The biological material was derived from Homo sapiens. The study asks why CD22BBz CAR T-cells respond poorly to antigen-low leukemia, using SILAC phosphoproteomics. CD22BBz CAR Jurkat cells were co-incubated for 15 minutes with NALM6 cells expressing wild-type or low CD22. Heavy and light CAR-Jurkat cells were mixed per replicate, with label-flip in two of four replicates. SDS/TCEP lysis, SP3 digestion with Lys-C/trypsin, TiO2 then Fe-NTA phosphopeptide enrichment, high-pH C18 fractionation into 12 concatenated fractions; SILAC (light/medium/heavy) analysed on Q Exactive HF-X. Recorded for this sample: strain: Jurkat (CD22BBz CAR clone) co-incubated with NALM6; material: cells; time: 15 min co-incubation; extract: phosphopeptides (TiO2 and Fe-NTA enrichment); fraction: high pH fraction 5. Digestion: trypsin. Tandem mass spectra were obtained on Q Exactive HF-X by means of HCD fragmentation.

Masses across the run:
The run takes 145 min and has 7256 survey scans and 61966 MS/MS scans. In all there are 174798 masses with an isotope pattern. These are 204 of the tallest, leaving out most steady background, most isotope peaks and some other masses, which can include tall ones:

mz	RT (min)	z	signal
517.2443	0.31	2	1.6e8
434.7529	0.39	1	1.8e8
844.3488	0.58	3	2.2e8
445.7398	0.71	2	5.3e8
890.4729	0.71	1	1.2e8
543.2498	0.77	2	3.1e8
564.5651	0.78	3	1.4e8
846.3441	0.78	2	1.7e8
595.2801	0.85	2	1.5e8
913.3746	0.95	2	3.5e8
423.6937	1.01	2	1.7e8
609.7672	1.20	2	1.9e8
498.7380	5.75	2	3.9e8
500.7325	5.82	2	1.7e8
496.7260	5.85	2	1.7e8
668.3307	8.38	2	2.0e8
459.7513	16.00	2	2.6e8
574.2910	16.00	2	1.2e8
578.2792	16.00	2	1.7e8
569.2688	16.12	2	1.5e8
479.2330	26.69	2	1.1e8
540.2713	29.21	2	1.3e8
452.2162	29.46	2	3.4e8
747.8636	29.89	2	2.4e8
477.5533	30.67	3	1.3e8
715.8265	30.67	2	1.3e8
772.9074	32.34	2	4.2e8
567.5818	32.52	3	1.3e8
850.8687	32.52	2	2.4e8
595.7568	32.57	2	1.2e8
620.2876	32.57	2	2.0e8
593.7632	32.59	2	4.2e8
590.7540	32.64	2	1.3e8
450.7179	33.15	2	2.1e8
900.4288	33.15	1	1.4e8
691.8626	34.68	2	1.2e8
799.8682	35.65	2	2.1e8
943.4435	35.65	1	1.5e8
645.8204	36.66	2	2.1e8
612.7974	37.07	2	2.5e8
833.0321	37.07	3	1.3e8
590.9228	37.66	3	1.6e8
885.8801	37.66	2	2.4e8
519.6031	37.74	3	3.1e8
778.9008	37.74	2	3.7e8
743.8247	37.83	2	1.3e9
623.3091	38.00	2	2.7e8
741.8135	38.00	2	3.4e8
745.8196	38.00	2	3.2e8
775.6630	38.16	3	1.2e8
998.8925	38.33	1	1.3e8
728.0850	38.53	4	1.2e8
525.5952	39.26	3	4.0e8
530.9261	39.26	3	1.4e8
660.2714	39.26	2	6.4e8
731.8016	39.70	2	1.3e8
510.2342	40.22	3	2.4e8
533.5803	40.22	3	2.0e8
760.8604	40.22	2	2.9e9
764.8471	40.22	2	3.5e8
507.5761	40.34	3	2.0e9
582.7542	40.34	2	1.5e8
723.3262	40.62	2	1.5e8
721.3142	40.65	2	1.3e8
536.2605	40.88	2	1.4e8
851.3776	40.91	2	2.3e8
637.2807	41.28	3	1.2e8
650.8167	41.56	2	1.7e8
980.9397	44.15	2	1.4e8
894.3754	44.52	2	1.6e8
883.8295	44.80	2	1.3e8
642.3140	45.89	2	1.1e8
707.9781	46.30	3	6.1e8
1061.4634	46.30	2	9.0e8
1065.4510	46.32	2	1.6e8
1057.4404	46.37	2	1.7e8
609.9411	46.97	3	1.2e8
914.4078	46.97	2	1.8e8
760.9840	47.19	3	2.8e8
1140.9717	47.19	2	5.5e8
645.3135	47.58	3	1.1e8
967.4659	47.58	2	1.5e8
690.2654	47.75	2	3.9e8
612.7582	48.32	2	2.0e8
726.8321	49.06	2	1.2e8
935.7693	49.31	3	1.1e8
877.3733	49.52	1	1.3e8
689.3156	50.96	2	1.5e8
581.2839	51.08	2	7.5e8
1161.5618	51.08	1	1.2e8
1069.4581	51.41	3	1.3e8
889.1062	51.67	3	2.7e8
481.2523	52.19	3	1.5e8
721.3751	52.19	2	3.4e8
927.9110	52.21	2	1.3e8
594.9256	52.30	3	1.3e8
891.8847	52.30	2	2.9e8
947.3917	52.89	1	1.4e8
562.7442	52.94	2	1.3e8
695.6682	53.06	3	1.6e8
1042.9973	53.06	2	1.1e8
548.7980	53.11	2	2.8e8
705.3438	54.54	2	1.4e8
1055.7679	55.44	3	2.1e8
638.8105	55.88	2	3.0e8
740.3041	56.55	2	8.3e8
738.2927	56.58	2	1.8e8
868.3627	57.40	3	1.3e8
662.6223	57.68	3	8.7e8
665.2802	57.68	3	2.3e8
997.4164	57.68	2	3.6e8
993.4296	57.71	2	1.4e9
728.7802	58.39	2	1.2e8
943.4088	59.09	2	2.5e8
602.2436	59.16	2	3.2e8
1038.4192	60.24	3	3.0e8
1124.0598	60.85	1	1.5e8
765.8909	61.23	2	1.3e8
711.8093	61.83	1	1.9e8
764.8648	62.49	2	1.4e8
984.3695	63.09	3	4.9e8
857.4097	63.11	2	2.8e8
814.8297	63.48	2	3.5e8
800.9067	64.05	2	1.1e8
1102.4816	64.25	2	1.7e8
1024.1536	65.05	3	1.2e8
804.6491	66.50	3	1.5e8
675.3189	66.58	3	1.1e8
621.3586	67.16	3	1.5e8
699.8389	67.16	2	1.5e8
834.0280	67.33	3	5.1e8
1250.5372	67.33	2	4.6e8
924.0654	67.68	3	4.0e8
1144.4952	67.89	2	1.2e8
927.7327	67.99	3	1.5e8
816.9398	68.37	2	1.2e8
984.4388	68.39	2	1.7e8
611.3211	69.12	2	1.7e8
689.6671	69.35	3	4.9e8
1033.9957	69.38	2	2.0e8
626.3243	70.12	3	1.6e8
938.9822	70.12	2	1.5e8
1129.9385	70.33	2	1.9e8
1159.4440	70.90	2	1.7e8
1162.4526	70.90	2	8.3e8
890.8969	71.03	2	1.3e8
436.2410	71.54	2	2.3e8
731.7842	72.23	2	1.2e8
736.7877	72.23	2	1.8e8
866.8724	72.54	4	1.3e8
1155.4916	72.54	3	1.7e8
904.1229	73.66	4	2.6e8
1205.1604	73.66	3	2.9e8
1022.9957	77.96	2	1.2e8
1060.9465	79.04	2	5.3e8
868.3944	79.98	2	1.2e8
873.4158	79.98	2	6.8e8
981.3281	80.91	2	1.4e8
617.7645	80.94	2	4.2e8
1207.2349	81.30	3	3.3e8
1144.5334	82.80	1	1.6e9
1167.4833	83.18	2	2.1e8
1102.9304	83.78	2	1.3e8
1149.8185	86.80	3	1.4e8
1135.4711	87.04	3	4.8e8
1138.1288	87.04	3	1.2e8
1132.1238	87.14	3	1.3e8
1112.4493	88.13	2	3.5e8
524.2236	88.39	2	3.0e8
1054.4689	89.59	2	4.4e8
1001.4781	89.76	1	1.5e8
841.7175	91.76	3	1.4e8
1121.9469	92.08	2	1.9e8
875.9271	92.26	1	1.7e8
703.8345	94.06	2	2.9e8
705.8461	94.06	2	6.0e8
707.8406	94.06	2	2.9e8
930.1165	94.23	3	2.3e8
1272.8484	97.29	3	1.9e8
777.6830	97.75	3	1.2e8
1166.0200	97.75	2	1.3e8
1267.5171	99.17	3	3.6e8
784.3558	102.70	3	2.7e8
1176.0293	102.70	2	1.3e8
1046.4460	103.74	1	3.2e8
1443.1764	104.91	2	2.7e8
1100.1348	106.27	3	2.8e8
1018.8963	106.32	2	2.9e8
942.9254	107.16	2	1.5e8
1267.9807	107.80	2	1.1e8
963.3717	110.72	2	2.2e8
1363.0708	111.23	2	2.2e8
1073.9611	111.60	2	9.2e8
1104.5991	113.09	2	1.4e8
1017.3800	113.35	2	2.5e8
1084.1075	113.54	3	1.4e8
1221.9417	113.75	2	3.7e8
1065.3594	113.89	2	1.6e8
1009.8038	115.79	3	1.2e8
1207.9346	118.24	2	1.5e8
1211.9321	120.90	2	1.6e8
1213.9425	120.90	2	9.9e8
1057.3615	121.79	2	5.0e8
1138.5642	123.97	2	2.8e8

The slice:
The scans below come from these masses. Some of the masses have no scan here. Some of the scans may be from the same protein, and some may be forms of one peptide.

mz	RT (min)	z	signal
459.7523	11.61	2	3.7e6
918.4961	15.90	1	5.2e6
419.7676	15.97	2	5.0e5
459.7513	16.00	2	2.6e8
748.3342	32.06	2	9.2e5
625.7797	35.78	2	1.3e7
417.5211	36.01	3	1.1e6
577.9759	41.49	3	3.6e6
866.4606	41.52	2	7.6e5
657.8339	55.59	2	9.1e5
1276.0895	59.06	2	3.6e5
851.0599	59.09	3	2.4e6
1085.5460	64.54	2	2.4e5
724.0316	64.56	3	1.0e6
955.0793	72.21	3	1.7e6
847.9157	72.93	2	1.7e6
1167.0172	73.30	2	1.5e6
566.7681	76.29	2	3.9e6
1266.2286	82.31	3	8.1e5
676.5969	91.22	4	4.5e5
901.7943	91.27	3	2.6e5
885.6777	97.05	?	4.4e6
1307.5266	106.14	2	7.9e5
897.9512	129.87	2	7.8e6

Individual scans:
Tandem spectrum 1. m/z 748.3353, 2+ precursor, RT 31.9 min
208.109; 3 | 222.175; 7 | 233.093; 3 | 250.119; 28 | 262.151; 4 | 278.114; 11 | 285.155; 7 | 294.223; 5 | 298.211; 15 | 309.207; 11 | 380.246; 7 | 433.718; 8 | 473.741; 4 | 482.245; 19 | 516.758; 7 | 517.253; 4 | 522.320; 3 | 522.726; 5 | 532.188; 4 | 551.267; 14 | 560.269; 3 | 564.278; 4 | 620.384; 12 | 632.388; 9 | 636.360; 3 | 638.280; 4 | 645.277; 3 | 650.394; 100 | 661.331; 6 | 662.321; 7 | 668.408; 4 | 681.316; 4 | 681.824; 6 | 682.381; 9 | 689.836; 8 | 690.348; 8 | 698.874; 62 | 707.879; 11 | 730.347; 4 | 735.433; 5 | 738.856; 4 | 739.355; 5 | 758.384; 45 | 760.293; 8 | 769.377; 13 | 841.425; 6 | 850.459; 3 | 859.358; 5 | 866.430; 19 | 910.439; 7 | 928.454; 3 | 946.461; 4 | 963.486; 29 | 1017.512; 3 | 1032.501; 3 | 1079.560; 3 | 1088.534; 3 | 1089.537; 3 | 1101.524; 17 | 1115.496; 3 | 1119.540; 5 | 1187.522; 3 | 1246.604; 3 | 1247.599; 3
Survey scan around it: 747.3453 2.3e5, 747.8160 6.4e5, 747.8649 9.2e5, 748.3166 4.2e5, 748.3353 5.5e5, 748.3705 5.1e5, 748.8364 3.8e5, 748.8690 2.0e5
Annotated peaks: 564.278 [y4], 661.331 [y5], 758.384 [y6], 285.155 [b3], 841.425 [y7-H3PO4], 928.454 [y8-H3PO4]
Assignment: VANANST(+79.97)PPPYER
Confidence in the match: 0.75
Alternative assignments: VANANS(+79.97)TPPPYER (confidence 0.15)

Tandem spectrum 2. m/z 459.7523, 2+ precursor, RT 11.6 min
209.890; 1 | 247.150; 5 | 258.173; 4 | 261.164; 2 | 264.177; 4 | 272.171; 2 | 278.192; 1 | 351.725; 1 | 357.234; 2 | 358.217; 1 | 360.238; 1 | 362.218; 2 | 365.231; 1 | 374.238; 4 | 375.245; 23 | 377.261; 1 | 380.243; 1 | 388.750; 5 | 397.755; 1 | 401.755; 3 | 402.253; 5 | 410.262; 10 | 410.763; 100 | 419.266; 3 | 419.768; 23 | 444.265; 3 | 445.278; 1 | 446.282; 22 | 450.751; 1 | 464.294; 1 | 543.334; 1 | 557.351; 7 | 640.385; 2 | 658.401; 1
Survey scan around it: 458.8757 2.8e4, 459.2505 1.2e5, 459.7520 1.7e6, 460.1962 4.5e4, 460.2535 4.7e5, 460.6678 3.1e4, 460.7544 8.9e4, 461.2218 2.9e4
Annotated peaks: 278.192 [y2], 375.245 [y3], 264.177 [b2], 377.261 [b3], 261.164 [y2-NH3], 357.234 [y3-H2O], 358.217 [y3-NH3], 444.265 [y4-H3PO4], 557.351 [y5-H3PO4], 247.150 [b2-NH3], 360.238 [b3-NH3], 446.282 [b4-H3PO4], 543.334 [b5-H3PO4], 272.171 [b5-H3PO4++], 640.385 [b6-H3PO4], 410.763 [precursor-H3PO4++], 450.751 [precursor-H2O++]
Assignment: TR(+6.02)LS(+79.97)PPR(+6.02)
Confidence in the match: 0.99

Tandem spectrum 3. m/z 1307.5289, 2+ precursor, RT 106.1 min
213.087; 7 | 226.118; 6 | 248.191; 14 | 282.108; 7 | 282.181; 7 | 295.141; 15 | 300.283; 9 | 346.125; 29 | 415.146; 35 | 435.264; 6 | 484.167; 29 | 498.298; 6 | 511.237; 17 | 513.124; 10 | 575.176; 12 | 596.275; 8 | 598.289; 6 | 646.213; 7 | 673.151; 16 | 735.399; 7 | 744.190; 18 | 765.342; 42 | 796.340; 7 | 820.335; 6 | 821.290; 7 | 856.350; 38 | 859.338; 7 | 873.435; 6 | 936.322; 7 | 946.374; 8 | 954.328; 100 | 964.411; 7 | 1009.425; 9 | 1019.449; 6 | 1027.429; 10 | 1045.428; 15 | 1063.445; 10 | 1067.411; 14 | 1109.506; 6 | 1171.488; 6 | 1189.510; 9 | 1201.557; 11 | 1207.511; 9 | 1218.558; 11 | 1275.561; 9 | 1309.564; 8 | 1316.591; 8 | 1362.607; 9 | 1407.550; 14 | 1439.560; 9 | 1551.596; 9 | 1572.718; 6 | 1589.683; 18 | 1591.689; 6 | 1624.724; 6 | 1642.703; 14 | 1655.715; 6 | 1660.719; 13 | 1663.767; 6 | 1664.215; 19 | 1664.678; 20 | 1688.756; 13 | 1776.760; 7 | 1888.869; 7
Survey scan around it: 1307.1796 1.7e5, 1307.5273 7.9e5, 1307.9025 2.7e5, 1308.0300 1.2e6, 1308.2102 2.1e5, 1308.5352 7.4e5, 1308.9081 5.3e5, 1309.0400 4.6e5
Annotated peaks: 346.125 [y3], 513.124 [y4], 673.151 [y5], 744.190 [y6], 954.328 [y8], 1067.411 [y9], 1407.550 [y12], 1551.596 [y14], 820.335 [b9], 1063.445 [b12], 1207.511 [b14], 1660.719 [b18], 415.146 [y4-H3PO4], 575.176 [y5-H3PO4], 646.213 [y6-H3PO4], 856.350 [y8-H3PO4], 936.322 [y8-H2O], 1309.564 [y12-H3PO4], 859.338 [b10-H2O], 946.374 [b11-H2O], 1045.428 [b12-H2O], 1189.510 [b14-H2O], 1642.703 [b18-H2O], 213.087 [internal PD], 282.181 [internal PLA]
Assignment: DLGDGSSSTGSVGSPDQLPLAC(+57.02)S(+79.97)PDD
Confidence in the match: 0.90

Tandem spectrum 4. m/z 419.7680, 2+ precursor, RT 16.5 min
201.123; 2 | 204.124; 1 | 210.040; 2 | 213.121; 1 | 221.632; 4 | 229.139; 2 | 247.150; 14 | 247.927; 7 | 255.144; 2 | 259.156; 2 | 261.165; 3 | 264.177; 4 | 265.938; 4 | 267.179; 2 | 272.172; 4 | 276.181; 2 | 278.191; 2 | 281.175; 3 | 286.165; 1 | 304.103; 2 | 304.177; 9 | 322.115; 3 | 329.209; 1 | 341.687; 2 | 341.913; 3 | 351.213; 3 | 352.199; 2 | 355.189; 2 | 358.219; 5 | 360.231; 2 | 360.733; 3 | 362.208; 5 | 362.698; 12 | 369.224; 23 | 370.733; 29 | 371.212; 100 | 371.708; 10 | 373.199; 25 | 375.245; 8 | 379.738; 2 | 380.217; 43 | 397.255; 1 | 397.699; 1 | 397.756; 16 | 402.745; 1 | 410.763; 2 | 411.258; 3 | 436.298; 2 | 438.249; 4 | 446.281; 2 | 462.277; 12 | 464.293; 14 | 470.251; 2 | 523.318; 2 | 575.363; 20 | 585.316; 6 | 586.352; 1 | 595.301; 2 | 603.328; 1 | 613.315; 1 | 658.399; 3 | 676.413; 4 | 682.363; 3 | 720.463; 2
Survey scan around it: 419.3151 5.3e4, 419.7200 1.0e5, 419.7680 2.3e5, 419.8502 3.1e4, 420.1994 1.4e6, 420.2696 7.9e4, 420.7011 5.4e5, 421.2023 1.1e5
Compared with scan 2, this peptide measures about 79.97 Da lighter. Shared peaks include that scan's b2, y2 and y3.
Annotated peaks: 278.191 [y2], 375.245 [y3], 462.277 [y4], 575.363 [y5], 264.177 [b2], 464.293 [b4], 281.175 [b5++], 658.399 [b6], 261.165 [y2-NH3], 358.219 [y3-NH3], 720.463 [y6-NH3], 360.733 [y6-NH3++], 247.150 [b2-NH3], 360.231 [b3-NH3], 446.281 [b4-H2O], 272.172 [b5-H2O++], 436.298 [a4], 410.763 [precursor-H2O++], 411.258 [precursor-NH3++]
Assignment: TR(+6.02)LSPPR(+6.02)
Confidence in the match: 0.99

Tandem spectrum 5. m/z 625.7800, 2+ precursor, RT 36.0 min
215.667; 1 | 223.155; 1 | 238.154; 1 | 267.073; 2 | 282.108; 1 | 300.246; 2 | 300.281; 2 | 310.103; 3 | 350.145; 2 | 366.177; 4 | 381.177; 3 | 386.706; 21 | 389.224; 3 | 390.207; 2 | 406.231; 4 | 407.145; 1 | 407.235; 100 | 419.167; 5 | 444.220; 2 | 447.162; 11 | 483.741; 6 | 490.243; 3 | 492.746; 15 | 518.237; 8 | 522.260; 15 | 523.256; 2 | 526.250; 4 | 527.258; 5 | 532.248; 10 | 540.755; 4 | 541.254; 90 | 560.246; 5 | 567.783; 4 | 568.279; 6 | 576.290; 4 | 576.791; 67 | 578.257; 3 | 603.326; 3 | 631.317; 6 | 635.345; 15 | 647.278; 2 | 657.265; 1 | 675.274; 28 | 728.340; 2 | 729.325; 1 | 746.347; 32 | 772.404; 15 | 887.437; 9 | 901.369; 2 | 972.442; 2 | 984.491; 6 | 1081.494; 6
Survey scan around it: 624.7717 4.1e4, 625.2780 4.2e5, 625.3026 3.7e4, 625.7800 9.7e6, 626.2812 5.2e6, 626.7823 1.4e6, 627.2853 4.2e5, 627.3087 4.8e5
Annotated peaks: 407.235 [y3], 522.260 [y4], 635.345 [y5], 772.404 [y6], 386.706 [y6++], 887.437 [y7], 444.220 [y7++], 984.491 [y8], 492.746 [y8++], 267.073 [b2], 389.224 [y3-H2O], 390.207 [y3-NH3], 483.741 [y8-H2O++], 527.258 [y9-H3PO4++], 381.177 [b4-H3PO4], 518.237 [b5-H3PO4], 631.317 [b6-H3PO4], 746.347 [b7-H3PO4], 972.442 [b9-H3PO4], 576.791 [precursor-H3PO4++], 350.145 [internal PDH], 366.177 [internal DHL], 578.257 [internal PDHLD]
Assignment: VS(+79.97)PDHLDPER(+6.02)
Confidence in the match: 0.99

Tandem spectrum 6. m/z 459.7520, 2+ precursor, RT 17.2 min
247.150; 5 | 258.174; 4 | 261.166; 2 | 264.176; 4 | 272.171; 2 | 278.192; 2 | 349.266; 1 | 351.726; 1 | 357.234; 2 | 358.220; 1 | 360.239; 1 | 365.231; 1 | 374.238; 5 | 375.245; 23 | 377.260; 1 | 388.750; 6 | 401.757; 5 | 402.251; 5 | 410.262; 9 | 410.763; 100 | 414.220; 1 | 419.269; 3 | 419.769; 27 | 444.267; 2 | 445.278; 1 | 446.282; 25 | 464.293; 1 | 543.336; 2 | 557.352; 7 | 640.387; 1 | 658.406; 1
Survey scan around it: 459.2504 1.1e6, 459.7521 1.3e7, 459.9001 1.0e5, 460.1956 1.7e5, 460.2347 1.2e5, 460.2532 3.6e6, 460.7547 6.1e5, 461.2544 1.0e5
Same precursor as scan 2, but 6 min later. Shared peaks include scan 2's b2, b3, y2 and y3.
Annotated peaks: 278.192 [y2], 375.245 [y3], 264.176 [b2], 377.260 [b3], 261.166 [y2-NH3], 357.234 [y3-H2O], 358.220 [y3-NH3], 444.267 [y4-H3PO4], 557.352 [y5-H3PO4], 247.150 [b2-NH3], 360.239 [b3-NH3], 446.282 [b4-H3PO4], 543.336 [b5-H3PO4], 272.171 [b5-H3PO4++], 640.387 [b6-H3PO4], 349.266 [a3], 410.763 [precursor-H3PO4++]
Assignment: TR(+6.02)LS(+79.97)PPR(+6.02)
Confidence in the match: 0.99

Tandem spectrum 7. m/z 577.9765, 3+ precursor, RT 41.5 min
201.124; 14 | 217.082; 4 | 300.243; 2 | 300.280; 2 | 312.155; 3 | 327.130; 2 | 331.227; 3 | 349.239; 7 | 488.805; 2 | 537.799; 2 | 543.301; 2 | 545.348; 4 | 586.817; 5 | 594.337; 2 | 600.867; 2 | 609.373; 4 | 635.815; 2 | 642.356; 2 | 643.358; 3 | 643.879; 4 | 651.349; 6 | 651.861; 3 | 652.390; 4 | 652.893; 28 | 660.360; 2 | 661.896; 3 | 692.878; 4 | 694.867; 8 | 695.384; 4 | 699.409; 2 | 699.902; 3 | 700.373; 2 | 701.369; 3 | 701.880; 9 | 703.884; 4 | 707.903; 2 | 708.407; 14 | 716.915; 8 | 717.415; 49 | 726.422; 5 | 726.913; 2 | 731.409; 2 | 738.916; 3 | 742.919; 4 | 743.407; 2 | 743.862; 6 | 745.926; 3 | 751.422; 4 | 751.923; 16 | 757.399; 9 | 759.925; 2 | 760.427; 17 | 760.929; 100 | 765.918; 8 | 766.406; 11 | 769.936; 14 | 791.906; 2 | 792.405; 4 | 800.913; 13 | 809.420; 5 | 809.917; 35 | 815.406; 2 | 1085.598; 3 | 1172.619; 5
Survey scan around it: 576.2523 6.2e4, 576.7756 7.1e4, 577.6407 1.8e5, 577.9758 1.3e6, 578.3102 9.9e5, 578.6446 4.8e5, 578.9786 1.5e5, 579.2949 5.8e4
Annotated peaks: 349.239 [y3], 537.799 [y8++], 594.337 [y9++], 701.880 [y11++], 766.406 [y12++], 809.917 [y13++], 201.124 [b2], 331.227 [y3-H2O], 488.805 [y8-H3PO4++], 545.348 [y9-H3PO4++], 609.373 [y10-H3PO4++], 652.893 [y11-H3PO4++], 692.878 [y11-H2O++], 717.415 [y12-H3PO4++], 757.399 [y12-H2O++], 760.929 [y13-H3PO4++], 800.913 [y13-H2O++], 312.155 [b3-H2O], 643.358 [b11-H3PO4++], 217.082 [internal SE]
Assignment: LSESQLSFR(+6.02)R(+6.02)S(+79.97)PTK(+4.03)
Confidence in the match: 0.85
Alternative assignments: LSESQLS(+79.97)FR(+6.02)R(+6.02)SPTK(+4.03) (confidence 0.10)

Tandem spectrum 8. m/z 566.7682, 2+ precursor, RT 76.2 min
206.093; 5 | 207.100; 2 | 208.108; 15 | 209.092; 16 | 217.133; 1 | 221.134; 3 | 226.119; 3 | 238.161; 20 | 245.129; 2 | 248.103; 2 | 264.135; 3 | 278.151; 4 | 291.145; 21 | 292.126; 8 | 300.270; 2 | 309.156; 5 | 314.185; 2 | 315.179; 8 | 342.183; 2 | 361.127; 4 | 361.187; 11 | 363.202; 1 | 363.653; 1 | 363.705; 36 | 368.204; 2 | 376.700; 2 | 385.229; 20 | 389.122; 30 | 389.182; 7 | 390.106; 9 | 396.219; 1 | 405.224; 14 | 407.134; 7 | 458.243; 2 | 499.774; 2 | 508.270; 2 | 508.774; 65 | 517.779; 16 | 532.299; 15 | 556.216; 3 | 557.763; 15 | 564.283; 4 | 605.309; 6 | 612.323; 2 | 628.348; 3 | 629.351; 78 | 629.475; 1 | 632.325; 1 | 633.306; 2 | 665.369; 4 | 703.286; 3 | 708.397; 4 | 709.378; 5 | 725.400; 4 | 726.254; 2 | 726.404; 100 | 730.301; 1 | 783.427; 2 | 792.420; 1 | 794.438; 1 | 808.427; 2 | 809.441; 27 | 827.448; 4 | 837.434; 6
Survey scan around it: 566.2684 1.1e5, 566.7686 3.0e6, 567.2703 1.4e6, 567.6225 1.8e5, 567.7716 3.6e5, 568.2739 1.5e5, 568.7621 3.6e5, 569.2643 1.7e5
Annotated peaks: 238.161 [y2], 385.229 [y3], 532.299 [y4], 629.351 [y5], 315.179 [y5++], 726.404 [y6], 363.705 [y6++], 226.119 [b2], 407.134 [b3], 221.134 [y2-NH3], 368.204 [y3-NH3], 612.323 [y5-NH3], 709.378 [y6-NH3], 809.441 [y7-H3PO4], 405.224 [y7-H3PO4++], 208.108 [b2-H2O], 209.092 [b2-NH3], 309.156 [b3-H3PO4], 389.122 [b3-H2O], 390.106 [b3-NH3], 730.301 [b6-H2O], 517.779 [precursor-H3PO4++], 557.763 [precursor-H2O++], 217.133 [internal PF-CO], 245.129 [internal PF], 342.183 [internal PPF]
Assignment: QPT(+79.97)PPFFGR(+6.02)
Confidence in the match: 0.99

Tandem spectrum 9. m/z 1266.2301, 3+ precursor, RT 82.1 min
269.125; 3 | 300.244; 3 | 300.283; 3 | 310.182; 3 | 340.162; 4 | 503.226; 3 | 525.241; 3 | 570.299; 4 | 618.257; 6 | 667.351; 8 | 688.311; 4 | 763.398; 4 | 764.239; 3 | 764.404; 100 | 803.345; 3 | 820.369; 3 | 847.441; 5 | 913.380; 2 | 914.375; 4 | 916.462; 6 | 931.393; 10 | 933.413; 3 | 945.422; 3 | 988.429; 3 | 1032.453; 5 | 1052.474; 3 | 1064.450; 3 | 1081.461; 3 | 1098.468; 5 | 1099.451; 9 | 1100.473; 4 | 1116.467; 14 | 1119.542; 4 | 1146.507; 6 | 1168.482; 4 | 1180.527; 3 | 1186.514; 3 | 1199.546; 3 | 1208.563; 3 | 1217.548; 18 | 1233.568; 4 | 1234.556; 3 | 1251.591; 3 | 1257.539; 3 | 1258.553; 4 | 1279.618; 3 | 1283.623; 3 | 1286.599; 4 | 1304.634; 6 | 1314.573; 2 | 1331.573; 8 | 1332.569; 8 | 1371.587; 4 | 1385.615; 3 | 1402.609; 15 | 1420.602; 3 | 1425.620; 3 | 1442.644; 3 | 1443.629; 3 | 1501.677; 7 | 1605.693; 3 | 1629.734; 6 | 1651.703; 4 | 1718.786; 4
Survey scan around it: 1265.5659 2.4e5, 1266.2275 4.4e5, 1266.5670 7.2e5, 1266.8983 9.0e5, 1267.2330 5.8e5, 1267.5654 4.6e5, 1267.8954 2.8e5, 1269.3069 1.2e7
Annotated peaks: 310.182 [y2], 570.299 [y4], 667.351 [y5], 764.404 [y6], 945.422 [y7], 1032.453 [y8], 1146.507 [y9], 1217.548 [y10], 1331.573 [y11], 1402.609 [y12], 1501.677 [y13], 1629.734 [y15], 340.162 [b4], 525.241 [b6], 688.311 [b7], 803.345 [b8], 931.393 [b10], 1116.467 [b12], 1371.587 [b15], 1442.644 [b16], 1605.693 [b17], 1718.786 [b18], 847.441 [y7-H3PO4], 1119.542 [y10-H3PO4], 1304.634 [y12-H3PO4], 913.380 [b10-H2O], 914.375 [b10-NH3], 1098.468 [b12-H2O], 1099.451 [b12-NH3], 1425.620 [b16-NH3], 1233.568 [precursor-H3PO4+++], 269.125 [internal PGN], 503.226 [internal PGNAY], 618.257 [internal PGNAYD], 1332.569 [y11 isotope]
Assignment: GQPGNAYDGAGQPSAAYLSM(+15.99)SQGAVANANST(+79.97)PPPYER(+6.02)
Confidence in the match: 0.98

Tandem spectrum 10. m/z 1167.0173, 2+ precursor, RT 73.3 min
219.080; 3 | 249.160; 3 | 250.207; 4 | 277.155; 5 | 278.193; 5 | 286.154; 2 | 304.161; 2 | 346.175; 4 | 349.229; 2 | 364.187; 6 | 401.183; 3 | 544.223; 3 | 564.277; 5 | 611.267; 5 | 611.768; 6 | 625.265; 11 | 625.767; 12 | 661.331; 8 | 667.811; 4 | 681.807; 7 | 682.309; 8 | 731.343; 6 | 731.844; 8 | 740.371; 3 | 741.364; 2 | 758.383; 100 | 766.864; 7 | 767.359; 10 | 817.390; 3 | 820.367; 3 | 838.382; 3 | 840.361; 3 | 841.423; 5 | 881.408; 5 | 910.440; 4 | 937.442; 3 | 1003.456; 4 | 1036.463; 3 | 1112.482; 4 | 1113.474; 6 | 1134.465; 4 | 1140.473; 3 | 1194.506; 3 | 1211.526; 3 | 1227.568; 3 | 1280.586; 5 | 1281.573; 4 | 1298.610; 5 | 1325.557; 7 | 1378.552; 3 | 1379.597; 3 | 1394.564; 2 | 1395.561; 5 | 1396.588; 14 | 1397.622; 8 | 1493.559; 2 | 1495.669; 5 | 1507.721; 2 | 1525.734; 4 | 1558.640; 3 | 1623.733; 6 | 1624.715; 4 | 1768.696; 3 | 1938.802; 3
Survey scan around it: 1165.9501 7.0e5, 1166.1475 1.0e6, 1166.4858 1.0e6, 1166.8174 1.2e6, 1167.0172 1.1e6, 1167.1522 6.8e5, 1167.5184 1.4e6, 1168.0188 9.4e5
Annotated peaks: 304.161 [y2], 564.277 [y4], 661.331 [y5], 758.383 [y6], 1140.473 [y9], 1211.526 [y10], 1325.557 [y11], 1396.588 [y12], 1495.669 [y13], 1623.733 [y15], 277.155 [b2], 364.187 [b3], 838.382 [b8], 937.442 [b9], 286.154 [y2-H2O], 740.371 [y6-H2O], 741.364 [y6-NH3], 841.423 [y7-H3PO4], 1227.568 [y11-H3PO4], 1298.610 [y12-H3PO4], 1525.734 [y15-H3PO4], 346.175 [b3-H2O], 820.367 [b8-H2O], 1558.640 [b15-NH3], 249.160 [a2], 219.080 [internal SM]
Assignment: YLSMSQGAVANANST(+79.97)PPPYER
Confidence in the match: 0.90
Alternative assignments: YLSMSQGAVANANS(+79.97)TPPPYER (confidence 0.05)

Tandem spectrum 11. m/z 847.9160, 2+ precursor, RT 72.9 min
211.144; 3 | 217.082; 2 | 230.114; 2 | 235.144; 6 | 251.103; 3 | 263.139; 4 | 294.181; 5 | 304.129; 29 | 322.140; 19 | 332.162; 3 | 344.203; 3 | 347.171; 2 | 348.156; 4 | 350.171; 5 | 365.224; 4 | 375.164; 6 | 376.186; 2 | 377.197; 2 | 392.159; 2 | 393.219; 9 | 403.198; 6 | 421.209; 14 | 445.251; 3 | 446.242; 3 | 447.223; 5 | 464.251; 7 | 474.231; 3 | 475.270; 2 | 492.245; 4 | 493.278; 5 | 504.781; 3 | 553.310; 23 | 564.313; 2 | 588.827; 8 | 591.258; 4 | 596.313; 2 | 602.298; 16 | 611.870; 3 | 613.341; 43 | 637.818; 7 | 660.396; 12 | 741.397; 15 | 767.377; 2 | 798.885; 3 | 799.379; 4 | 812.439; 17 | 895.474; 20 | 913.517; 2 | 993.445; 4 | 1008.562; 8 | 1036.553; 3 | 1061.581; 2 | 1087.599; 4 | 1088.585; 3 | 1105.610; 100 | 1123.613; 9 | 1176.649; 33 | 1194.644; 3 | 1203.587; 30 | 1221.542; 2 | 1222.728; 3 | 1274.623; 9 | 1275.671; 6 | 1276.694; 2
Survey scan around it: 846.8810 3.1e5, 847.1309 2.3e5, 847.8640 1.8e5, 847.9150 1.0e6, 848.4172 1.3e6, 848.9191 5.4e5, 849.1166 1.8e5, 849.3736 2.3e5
Annotated peaks: 344.203 [y2], 445.251 [y3], 613.341 [y5], 741.397 [y6], 812.439 [y7], 993.445 [y8], 1203.587 [y10], 602.298 [y10++], 1274.623 [y11], 637.818 [y11++], 322.140 [b3], 421.209 [b4], 492.245 [b5], 596.313 [y5-NH3], 895.474 [y8-H3PO4], 1008.562 [y9-H3PO4], 504.781 [y9-H3PO4++], 1105.610 [y10-H3PO4], 553.310 [y10-H3PO4++], 1176.649 [y11-H3PO4], 588.827 [y11-H3PO4++], 304.129 [b3-H2O], 403.198 [b4-H2O], 474.231 [b5-H2O], 464.251 [a5], 211.144 [internal PL], 235.144 [internal YV-CO], 251.103 [internal SY], 263.139 [internal YV], 332.162 [internal SYV-H2O], 350.171 [internal SYV], 392.159 [internal PLT(+79.97)], 591.258 [internal PLT(+79.97)AQ]
Assignment: ASYVAPLT(+79.97)AQPATYR(+6.02)
Confidence in the match: 0.99

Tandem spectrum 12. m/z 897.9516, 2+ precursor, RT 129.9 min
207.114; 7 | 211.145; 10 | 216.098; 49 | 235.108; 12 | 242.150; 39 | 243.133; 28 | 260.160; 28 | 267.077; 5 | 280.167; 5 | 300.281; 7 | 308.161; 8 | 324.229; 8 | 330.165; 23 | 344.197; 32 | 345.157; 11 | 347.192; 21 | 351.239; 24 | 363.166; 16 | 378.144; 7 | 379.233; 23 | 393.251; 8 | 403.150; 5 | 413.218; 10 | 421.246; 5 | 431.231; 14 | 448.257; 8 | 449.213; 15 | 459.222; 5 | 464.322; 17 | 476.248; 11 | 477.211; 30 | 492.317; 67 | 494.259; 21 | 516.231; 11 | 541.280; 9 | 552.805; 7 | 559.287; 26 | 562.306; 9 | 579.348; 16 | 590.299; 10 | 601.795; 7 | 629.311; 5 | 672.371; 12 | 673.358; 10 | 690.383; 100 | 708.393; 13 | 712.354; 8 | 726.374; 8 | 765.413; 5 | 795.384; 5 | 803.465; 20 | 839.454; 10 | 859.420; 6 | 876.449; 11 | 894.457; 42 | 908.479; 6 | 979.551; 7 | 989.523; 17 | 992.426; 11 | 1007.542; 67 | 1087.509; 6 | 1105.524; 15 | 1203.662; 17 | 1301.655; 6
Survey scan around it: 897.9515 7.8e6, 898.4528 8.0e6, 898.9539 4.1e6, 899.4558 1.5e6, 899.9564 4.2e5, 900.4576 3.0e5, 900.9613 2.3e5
Annotated peaks: 260.160 [y2], 347.192 [y3], 494.259 [y4], 690.383 [y6], 803.465 [y7], 989.523 [y9], 267.077 [b2], 477.211 [b4], 590.299 [b5], 992.426 [b9], 1105.524 [b10], 1301.655 [b12], 242.150 [y2-H2O], 243.133 [y2-NH3], 330.165 [y3-NH3], 476.248 [y4-H2O], 672.371 [y6-H2O], 673.358 [y6-NH3], 379.233 [b4-H3PO4], 492.317 [b5-H3PO4], 579.348 [b6-H3PO4], 708.393 [b7-H3PO4], 765.413 [b8-H3PO4], 894.457 [b9-H3PO4], 1007.542 [b10-H3PO4], 1087.509 [b10-H2O], 1203.662 [b12-H3PO4], 449.213 [a4], 207.114 [internal FS-CO], 211.145 [internal PL], 216.098 [internal SQ], 235.108 [internal FS], 324.229 [internal PLL], 344.197 [internal PVF], 345.157 [internal FSQ-H2O], 363.166 [internal FSQ], 378.144 [internal S(+79.97)PL], 431.231 [internal PVFS], 559.287 [internal PVFSQ]
Assignment: VS(+79.97)PLLSEGELPVFSQL
Confidence in the match: 0.99

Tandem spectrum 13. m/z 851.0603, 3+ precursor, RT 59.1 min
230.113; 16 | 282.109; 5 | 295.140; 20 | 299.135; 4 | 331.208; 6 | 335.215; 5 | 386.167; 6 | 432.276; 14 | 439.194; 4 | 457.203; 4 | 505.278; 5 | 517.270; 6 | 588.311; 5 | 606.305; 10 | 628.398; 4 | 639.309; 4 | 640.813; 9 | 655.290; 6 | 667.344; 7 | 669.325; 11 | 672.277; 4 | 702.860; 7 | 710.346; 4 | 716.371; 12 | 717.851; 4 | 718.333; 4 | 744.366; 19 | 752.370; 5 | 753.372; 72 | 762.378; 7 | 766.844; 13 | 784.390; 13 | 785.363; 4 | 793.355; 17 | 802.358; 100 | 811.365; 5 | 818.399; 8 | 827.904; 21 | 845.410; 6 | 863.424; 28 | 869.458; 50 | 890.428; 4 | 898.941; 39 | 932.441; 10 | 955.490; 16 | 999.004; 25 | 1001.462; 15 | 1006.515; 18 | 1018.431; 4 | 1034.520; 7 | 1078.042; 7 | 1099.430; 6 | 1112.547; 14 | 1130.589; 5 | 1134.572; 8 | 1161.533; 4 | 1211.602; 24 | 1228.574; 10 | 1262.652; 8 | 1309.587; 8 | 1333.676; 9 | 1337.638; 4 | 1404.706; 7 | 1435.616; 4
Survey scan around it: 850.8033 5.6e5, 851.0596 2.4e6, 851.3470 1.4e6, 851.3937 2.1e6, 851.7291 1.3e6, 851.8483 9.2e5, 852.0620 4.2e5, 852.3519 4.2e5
Annotated peaks: 869.458 [y8], 1006.515 [y9], 1134.572 [y10], 1262.652 [y11], 1333.676 [y12], 667.344 [y12++], 1404.706 [y13], 702.860 [y13++], 784.390 [y14++], 827.904 [y15++], 863.424 [y16++], 898.941 [y17++], 955.490 [y18++], 999.004 [y19++], 1034.520 [y20++], 1078.042 [y21++], 1161.533 [y22++], 230.113 [b2], 890.428 [y17-NH3++], 1112.547 [y22-H3PO4++], 299.135 [b3-H3PO4], 386.167 [b4-H3PO4], 457.203 [b5-H3PO4], 818.399 [precursor-H3PO4+++]
Assignment: TQS(+79.97)SASLAASYAAQQHPQAAASYR(+6.02)
Confidence in the match: 0.85
Alternative assignments: TQSS(+79.97)ASLAASYAAQQHPQAAASYR(+6.02) (confidence 0.15)

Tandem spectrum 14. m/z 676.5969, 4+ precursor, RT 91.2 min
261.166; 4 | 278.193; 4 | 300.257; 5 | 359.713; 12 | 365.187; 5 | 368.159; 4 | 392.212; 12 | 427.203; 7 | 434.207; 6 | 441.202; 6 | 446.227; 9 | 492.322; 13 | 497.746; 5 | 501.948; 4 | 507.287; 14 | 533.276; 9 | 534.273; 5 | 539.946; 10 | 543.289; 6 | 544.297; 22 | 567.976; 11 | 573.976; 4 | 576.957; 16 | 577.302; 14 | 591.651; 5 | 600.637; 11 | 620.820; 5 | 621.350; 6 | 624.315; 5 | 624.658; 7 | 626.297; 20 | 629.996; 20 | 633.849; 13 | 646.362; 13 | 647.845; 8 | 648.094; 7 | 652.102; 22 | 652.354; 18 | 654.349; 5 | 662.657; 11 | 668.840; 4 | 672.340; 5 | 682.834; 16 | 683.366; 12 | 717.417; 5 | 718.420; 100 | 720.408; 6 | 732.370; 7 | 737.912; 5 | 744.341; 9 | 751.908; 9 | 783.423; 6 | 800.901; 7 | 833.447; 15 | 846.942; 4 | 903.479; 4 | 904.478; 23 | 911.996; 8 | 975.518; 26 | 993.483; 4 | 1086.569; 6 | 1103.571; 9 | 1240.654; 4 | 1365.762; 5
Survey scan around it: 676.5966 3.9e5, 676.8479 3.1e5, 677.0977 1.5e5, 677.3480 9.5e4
Annotated peaks: 278.193 [y2], 492.322 [y4], 718.420 [y6], 359.713 [y6++], 833.447 [y7], 904.478 [y8], 975.518 [y9], 1103.571 [y10], 1240.654 [y11], 620.820 [y11++], 911.996 [y16++], 365.187 [b3], 744.341 [b6], 441.202 [b7++], 497.746 [b8++], 626.297 [b10++], 682.834 [b11++], 732.370 [b12++], 800.901 [b13++], 534.273 [b13+++], 576.957 [b14+++], 600.637 [b15+++], 624.315 [b16+++], 993.483 [b17++], 662.657 [b17+++], 261.166 [y2-NH3], 1086.569 [y10-NH3], 543.289 [y10-H2O++], 846.942 [y15-NH3++], 903.479 [y16-NH3++], 434.207 [b4-H3PO4], 533.276 [b5-H3PO4], 646.362 [b6-H3PO4], 783.423 [b7-H3PO4], 392.212 [b7-H3PO4++], 577.302 [b10-H3PO4++], 633.849 [b11-H3PO4++], 1365.762 [b12-H3PO4], 751.908 [b13-H3PO4++], 652.102 [precursor-H3PO4++++], 672.340 [precursor-NH3++++], 652.354 [precursor-H3PO4++++ isotope]
Assignment: R(+6.02)SDS(+79.97)VIHLQEIVHQAADPETLPR(+6.02)
Confidence in the match: 0.90
Alternative assignments: R(+6.02)S(+79.97)DSVIHLQEIVHQAADPETLPR(+6.02) (confidence 0.05)

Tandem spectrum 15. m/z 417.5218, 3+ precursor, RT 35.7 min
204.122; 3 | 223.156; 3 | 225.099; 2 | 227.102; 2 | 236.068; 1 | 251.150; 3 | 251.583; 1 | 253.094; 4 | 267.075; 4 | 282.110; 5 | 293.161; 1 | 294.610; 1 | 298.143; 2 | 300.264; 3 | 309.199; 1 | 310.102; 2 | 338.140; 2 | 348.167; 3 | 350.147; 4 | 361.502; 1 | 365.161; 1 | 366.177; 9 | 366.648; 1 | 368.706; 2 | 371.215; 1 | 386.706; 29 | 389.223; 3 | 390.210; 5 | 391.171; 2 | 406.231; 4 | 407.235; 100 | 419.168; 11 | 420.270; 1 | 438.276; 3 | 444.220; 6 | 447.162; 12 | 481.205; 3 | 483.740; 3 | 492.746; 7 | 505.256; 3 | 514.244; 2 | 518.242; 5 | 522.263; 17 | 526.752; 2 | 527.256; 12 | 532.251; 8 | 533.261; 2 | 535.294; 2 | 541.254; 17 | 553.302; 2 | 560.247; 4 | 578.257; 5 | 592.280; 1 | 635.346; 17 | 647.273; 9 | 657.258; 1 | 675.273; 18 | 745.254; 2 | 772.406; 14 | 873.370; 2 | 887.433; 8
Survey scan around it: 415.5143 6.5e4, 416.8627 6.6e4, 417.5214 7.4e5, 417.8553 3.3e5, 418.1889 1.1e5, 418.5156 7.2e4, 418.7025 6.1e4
The same neutral mass as scan 5, in a different charge state and at about the same time. Recurring here: scan 5's y3, y4, y5, y6, y6++, y7, y7++ and y8++.
Annotated peaks: 407.235 [y3], 204.122 [y3++], 522.263 [y4], 635.346 [y5], 772.406 [y6], 386.706 [y6++], 887.433 [y7], 444.220 [y7++], 492.746 [y8++], 267.075 [b2], 389.223 [y3-H2O], 390.210 [y3-NH3], 483.740 [y8-H2O++], 527.256 [y9-H3PO4++], 223.156 [internal HL-CO], 225.099 [internal DH-CO], 227.102 [internal PE], 251.150 [internal HL], 253.094 [internal DH], 350.147 [internal PDH], 366.177 [internal DHL], 481.205 [internal DHLD], 578.257 [internal PDHLD]
Assignment: VS(+79.97)PDHLDPER(+6.02)
Confidence in the match: 0.99

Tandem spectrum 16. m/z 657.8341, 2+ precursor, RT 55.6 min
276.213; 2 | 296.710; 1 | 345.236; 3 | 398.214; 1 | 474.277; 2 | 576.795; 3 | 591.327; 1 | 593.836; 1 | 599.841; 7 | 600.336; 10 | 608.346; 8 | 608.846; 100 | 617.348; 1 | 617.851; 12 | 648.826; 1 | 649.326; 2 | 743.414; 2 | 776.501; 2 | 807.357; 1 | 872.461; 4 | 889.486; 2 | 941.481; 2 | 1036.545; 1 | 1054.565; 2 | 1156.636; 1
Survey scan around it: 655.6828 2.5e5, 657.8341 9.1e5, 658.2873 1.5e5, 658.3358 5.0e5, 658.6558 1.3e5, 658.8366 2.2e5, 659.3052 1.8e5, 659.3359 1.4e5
Annotated peaks: 743.414 [y6], 872.461 [y7], 276.213 [b2], 398.214 [y3-NH3], 941.481 [y8-H3PO4], 1054.565 [y9-H3PO4], 345.236 [b3-H3PO4], 474.277 [b4-H3PO4], 889.486 [b8-H3PO4], 1036.545 [b9-H3PO4], 608.846 [precursor-H3PO4++], 648.826 [precursor-H2O++], 649.326 [precursor-NH3++]
Assignment: R(+6.02)LS(+79.97)ESQLSFR(+6.02)
Confidence in the match: 0.99

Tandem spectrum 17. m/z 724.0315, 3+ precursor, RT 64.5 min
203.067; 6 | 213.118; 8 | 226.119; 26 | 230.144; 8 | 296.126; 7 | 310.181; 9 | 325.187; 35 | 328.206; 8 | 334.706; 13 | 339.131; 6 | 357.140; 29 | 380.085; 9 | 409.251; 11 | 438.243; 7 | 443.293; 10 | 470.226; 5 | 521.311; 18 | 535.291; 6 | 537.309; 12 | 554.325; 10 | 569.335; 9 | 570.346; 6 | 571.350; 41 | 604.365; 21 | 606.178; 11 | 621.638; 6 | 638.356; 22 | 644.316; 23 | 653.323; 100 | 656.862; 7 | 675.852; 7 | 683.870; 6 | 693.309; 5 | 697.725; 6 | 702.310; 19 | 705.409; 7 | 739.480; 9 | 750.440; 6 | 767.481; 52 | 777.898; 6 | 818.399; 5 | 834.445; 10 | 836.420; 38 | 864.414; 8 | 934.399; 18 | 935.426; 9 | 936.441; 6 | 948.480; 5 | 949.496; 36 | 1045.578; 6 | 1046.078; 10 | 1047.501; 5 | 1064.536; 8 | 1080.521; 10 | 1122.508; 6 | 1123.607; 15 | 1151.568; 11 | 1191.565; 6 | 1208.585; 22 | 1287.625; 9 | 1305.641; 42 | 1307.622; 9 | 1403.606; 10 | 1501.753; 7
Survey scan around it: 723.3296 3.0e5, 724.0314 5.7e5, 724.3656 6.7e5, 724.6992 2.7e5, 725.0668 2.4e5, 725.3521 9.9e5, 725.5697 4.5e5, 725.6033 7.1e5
Annotated peaks: 310.181 [y2], 409.251 [y3], 537.309 [y4], 638.356 [y5], 934.399 [y7], 1403.606 [y12], 702.310 [y12++], 571.350 [b5], 334.706 [b6++], 1123.607 [b11], 836.420 [y7-H3PO4], 1064.536 [y9-H3PO4], 1151.568 [y10-H3PO4], 1208.585 [y11-H3PO4], 1305.641 [y12-H3PO4], 653.323 [y12-H3PO4++], 693.309 [y12-H2O++], 1501.753 [y14-H3PO4], 230.144 [b2-NH3], 554.325 [b5-NH3], 750.440 [b7-NH3], 203.067 [internal SD], 226.119 [internal PQ], 325.187 [internal PQV], 357.140 [internal PGSD], 470.226 [internal PGSDI], 521.311 [internal PQVPV]
Assignment: NK(+4.03)PQVPVPGSDIS(+79.97)ETQVER(+6.02)
Confidence in the match: 0.98

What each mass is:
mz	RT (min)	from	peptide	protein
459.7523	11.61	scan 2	TR(+6.02)LS(+79.97)PPR(+6.02)	RBM14
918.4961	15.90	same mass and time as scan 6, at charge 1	TR(+6.02)LS(+79.97)PPR(+6.02)	RBM14
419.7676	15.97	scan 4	TR(+6.02)LSPPR(+6.02)	RBM14
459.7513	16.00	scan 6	TR(+6.02)LS(+79.97)PPR(+6.02)	RBM14
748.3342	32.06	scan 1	VANANST(+79.97)PPPYER (site uncertain)	RBM14
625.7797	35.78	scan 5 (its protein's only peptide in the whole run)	VS(+79.97)PDHLDPER(+6.02)	ZFYVE26 (rests on one peptide)
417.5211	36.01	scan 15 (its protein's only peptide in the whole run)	VS(+79.97)PDHLDPER(+6.02)	ZFYVE26 (rests on one peptide)
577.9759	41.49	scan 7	LSESQLSFR(+6.02)R(+6.02)S(+79.97)PTK(+4.03) (site uncertain)	RBM14
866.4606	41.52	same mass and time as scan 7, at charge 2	LSESQLSFR(+6.02)R(+6.02)S(+79.97)PTK(+4.03) (site uncertain)	RBM14
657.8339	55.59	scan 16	R(+6.02)LS(+79.97)ESQLSFR(+6.02)	RBM14
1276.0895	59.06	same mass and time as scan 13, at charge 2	TQS(+79.97)SASLAASYAAQQHPQAAASYR(+6.02) (site uncertain)	RBM14
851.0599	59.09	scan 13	TQS(+79.97)SASLAASYAAQQHPQAAASYR(+6.02) (site uncertain)	RBM14
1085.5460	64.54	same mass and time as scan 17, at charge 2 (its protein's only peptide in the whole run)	NK(+4.03)PQVPVPGSDIS(+79.97)ETQVER(+6.02)	PINX1 (rests on one peptide)
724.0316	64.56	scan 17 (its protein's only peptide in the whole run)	NK(+4.03)PQVPVPGSDIS(+79.97)ETQVER(+6.02)	PINX1 (rests on one peptide)
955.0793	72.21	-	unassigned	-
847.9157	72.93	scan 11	ASYVAPLT(+79.97)AQPATYR(+6.02)	RBM14
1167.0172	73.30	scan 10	YLSMSQGAVANANST(+79.97)PPPYER (site uncertain)	RBM14
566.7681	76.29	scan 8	QPT(+79.97)PPFFGR(+6.02)	RBM14
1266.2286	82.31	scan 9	GQPGNAYDGAGQPSAAYLSM(+15.99)SQGAVANANST(+79.97)PPPYER(+6.02)	RBM14
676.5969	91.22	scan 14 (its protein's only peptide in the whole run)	R(+6.02)SDS(+79.97)VIHLQEIVHQAADPETLPR(+6.02) (site uncertain)	ZFYVE26 (rests on one peptide)
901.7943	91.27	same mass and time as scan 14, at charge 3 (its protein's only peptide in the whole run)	R(+6.02)SDS(+79.97)VIHLQEIVHQAADPETLPR(+6.02) (site uncertain)	ZFYVE26 (rests on one peptide)
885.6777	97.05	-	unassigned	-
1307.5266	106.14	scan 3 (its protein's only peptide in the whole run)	DLGDGSSSTGSVGSPDQLPLAC(+57.02)S(+79.97)PDD	CCDC85B (rests on one peptide)
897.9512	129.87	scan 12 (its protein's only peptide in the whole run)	VS(+79.97)PLLSEGELPVFSQL	ZNF414 (rests on one peptide)

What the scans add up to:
- Scans 1, 2, 4, 6, 7, 8, 9, 10, 11, 13 and 16: 9 peptides of RNA-binding protein 14 (RBM14, Q96PK6). These scans cover residues 204-212, 224-238, 518-585 and 616-630 of its 669 residues.
- Scans 5, 14 and 15: 2 peptides of Zinc finger FYVE domain-containing protein 26 (ZFYVE26, Q68DK2). These scans cover residues 296-305 and 1739-1761 of its 2539 residues.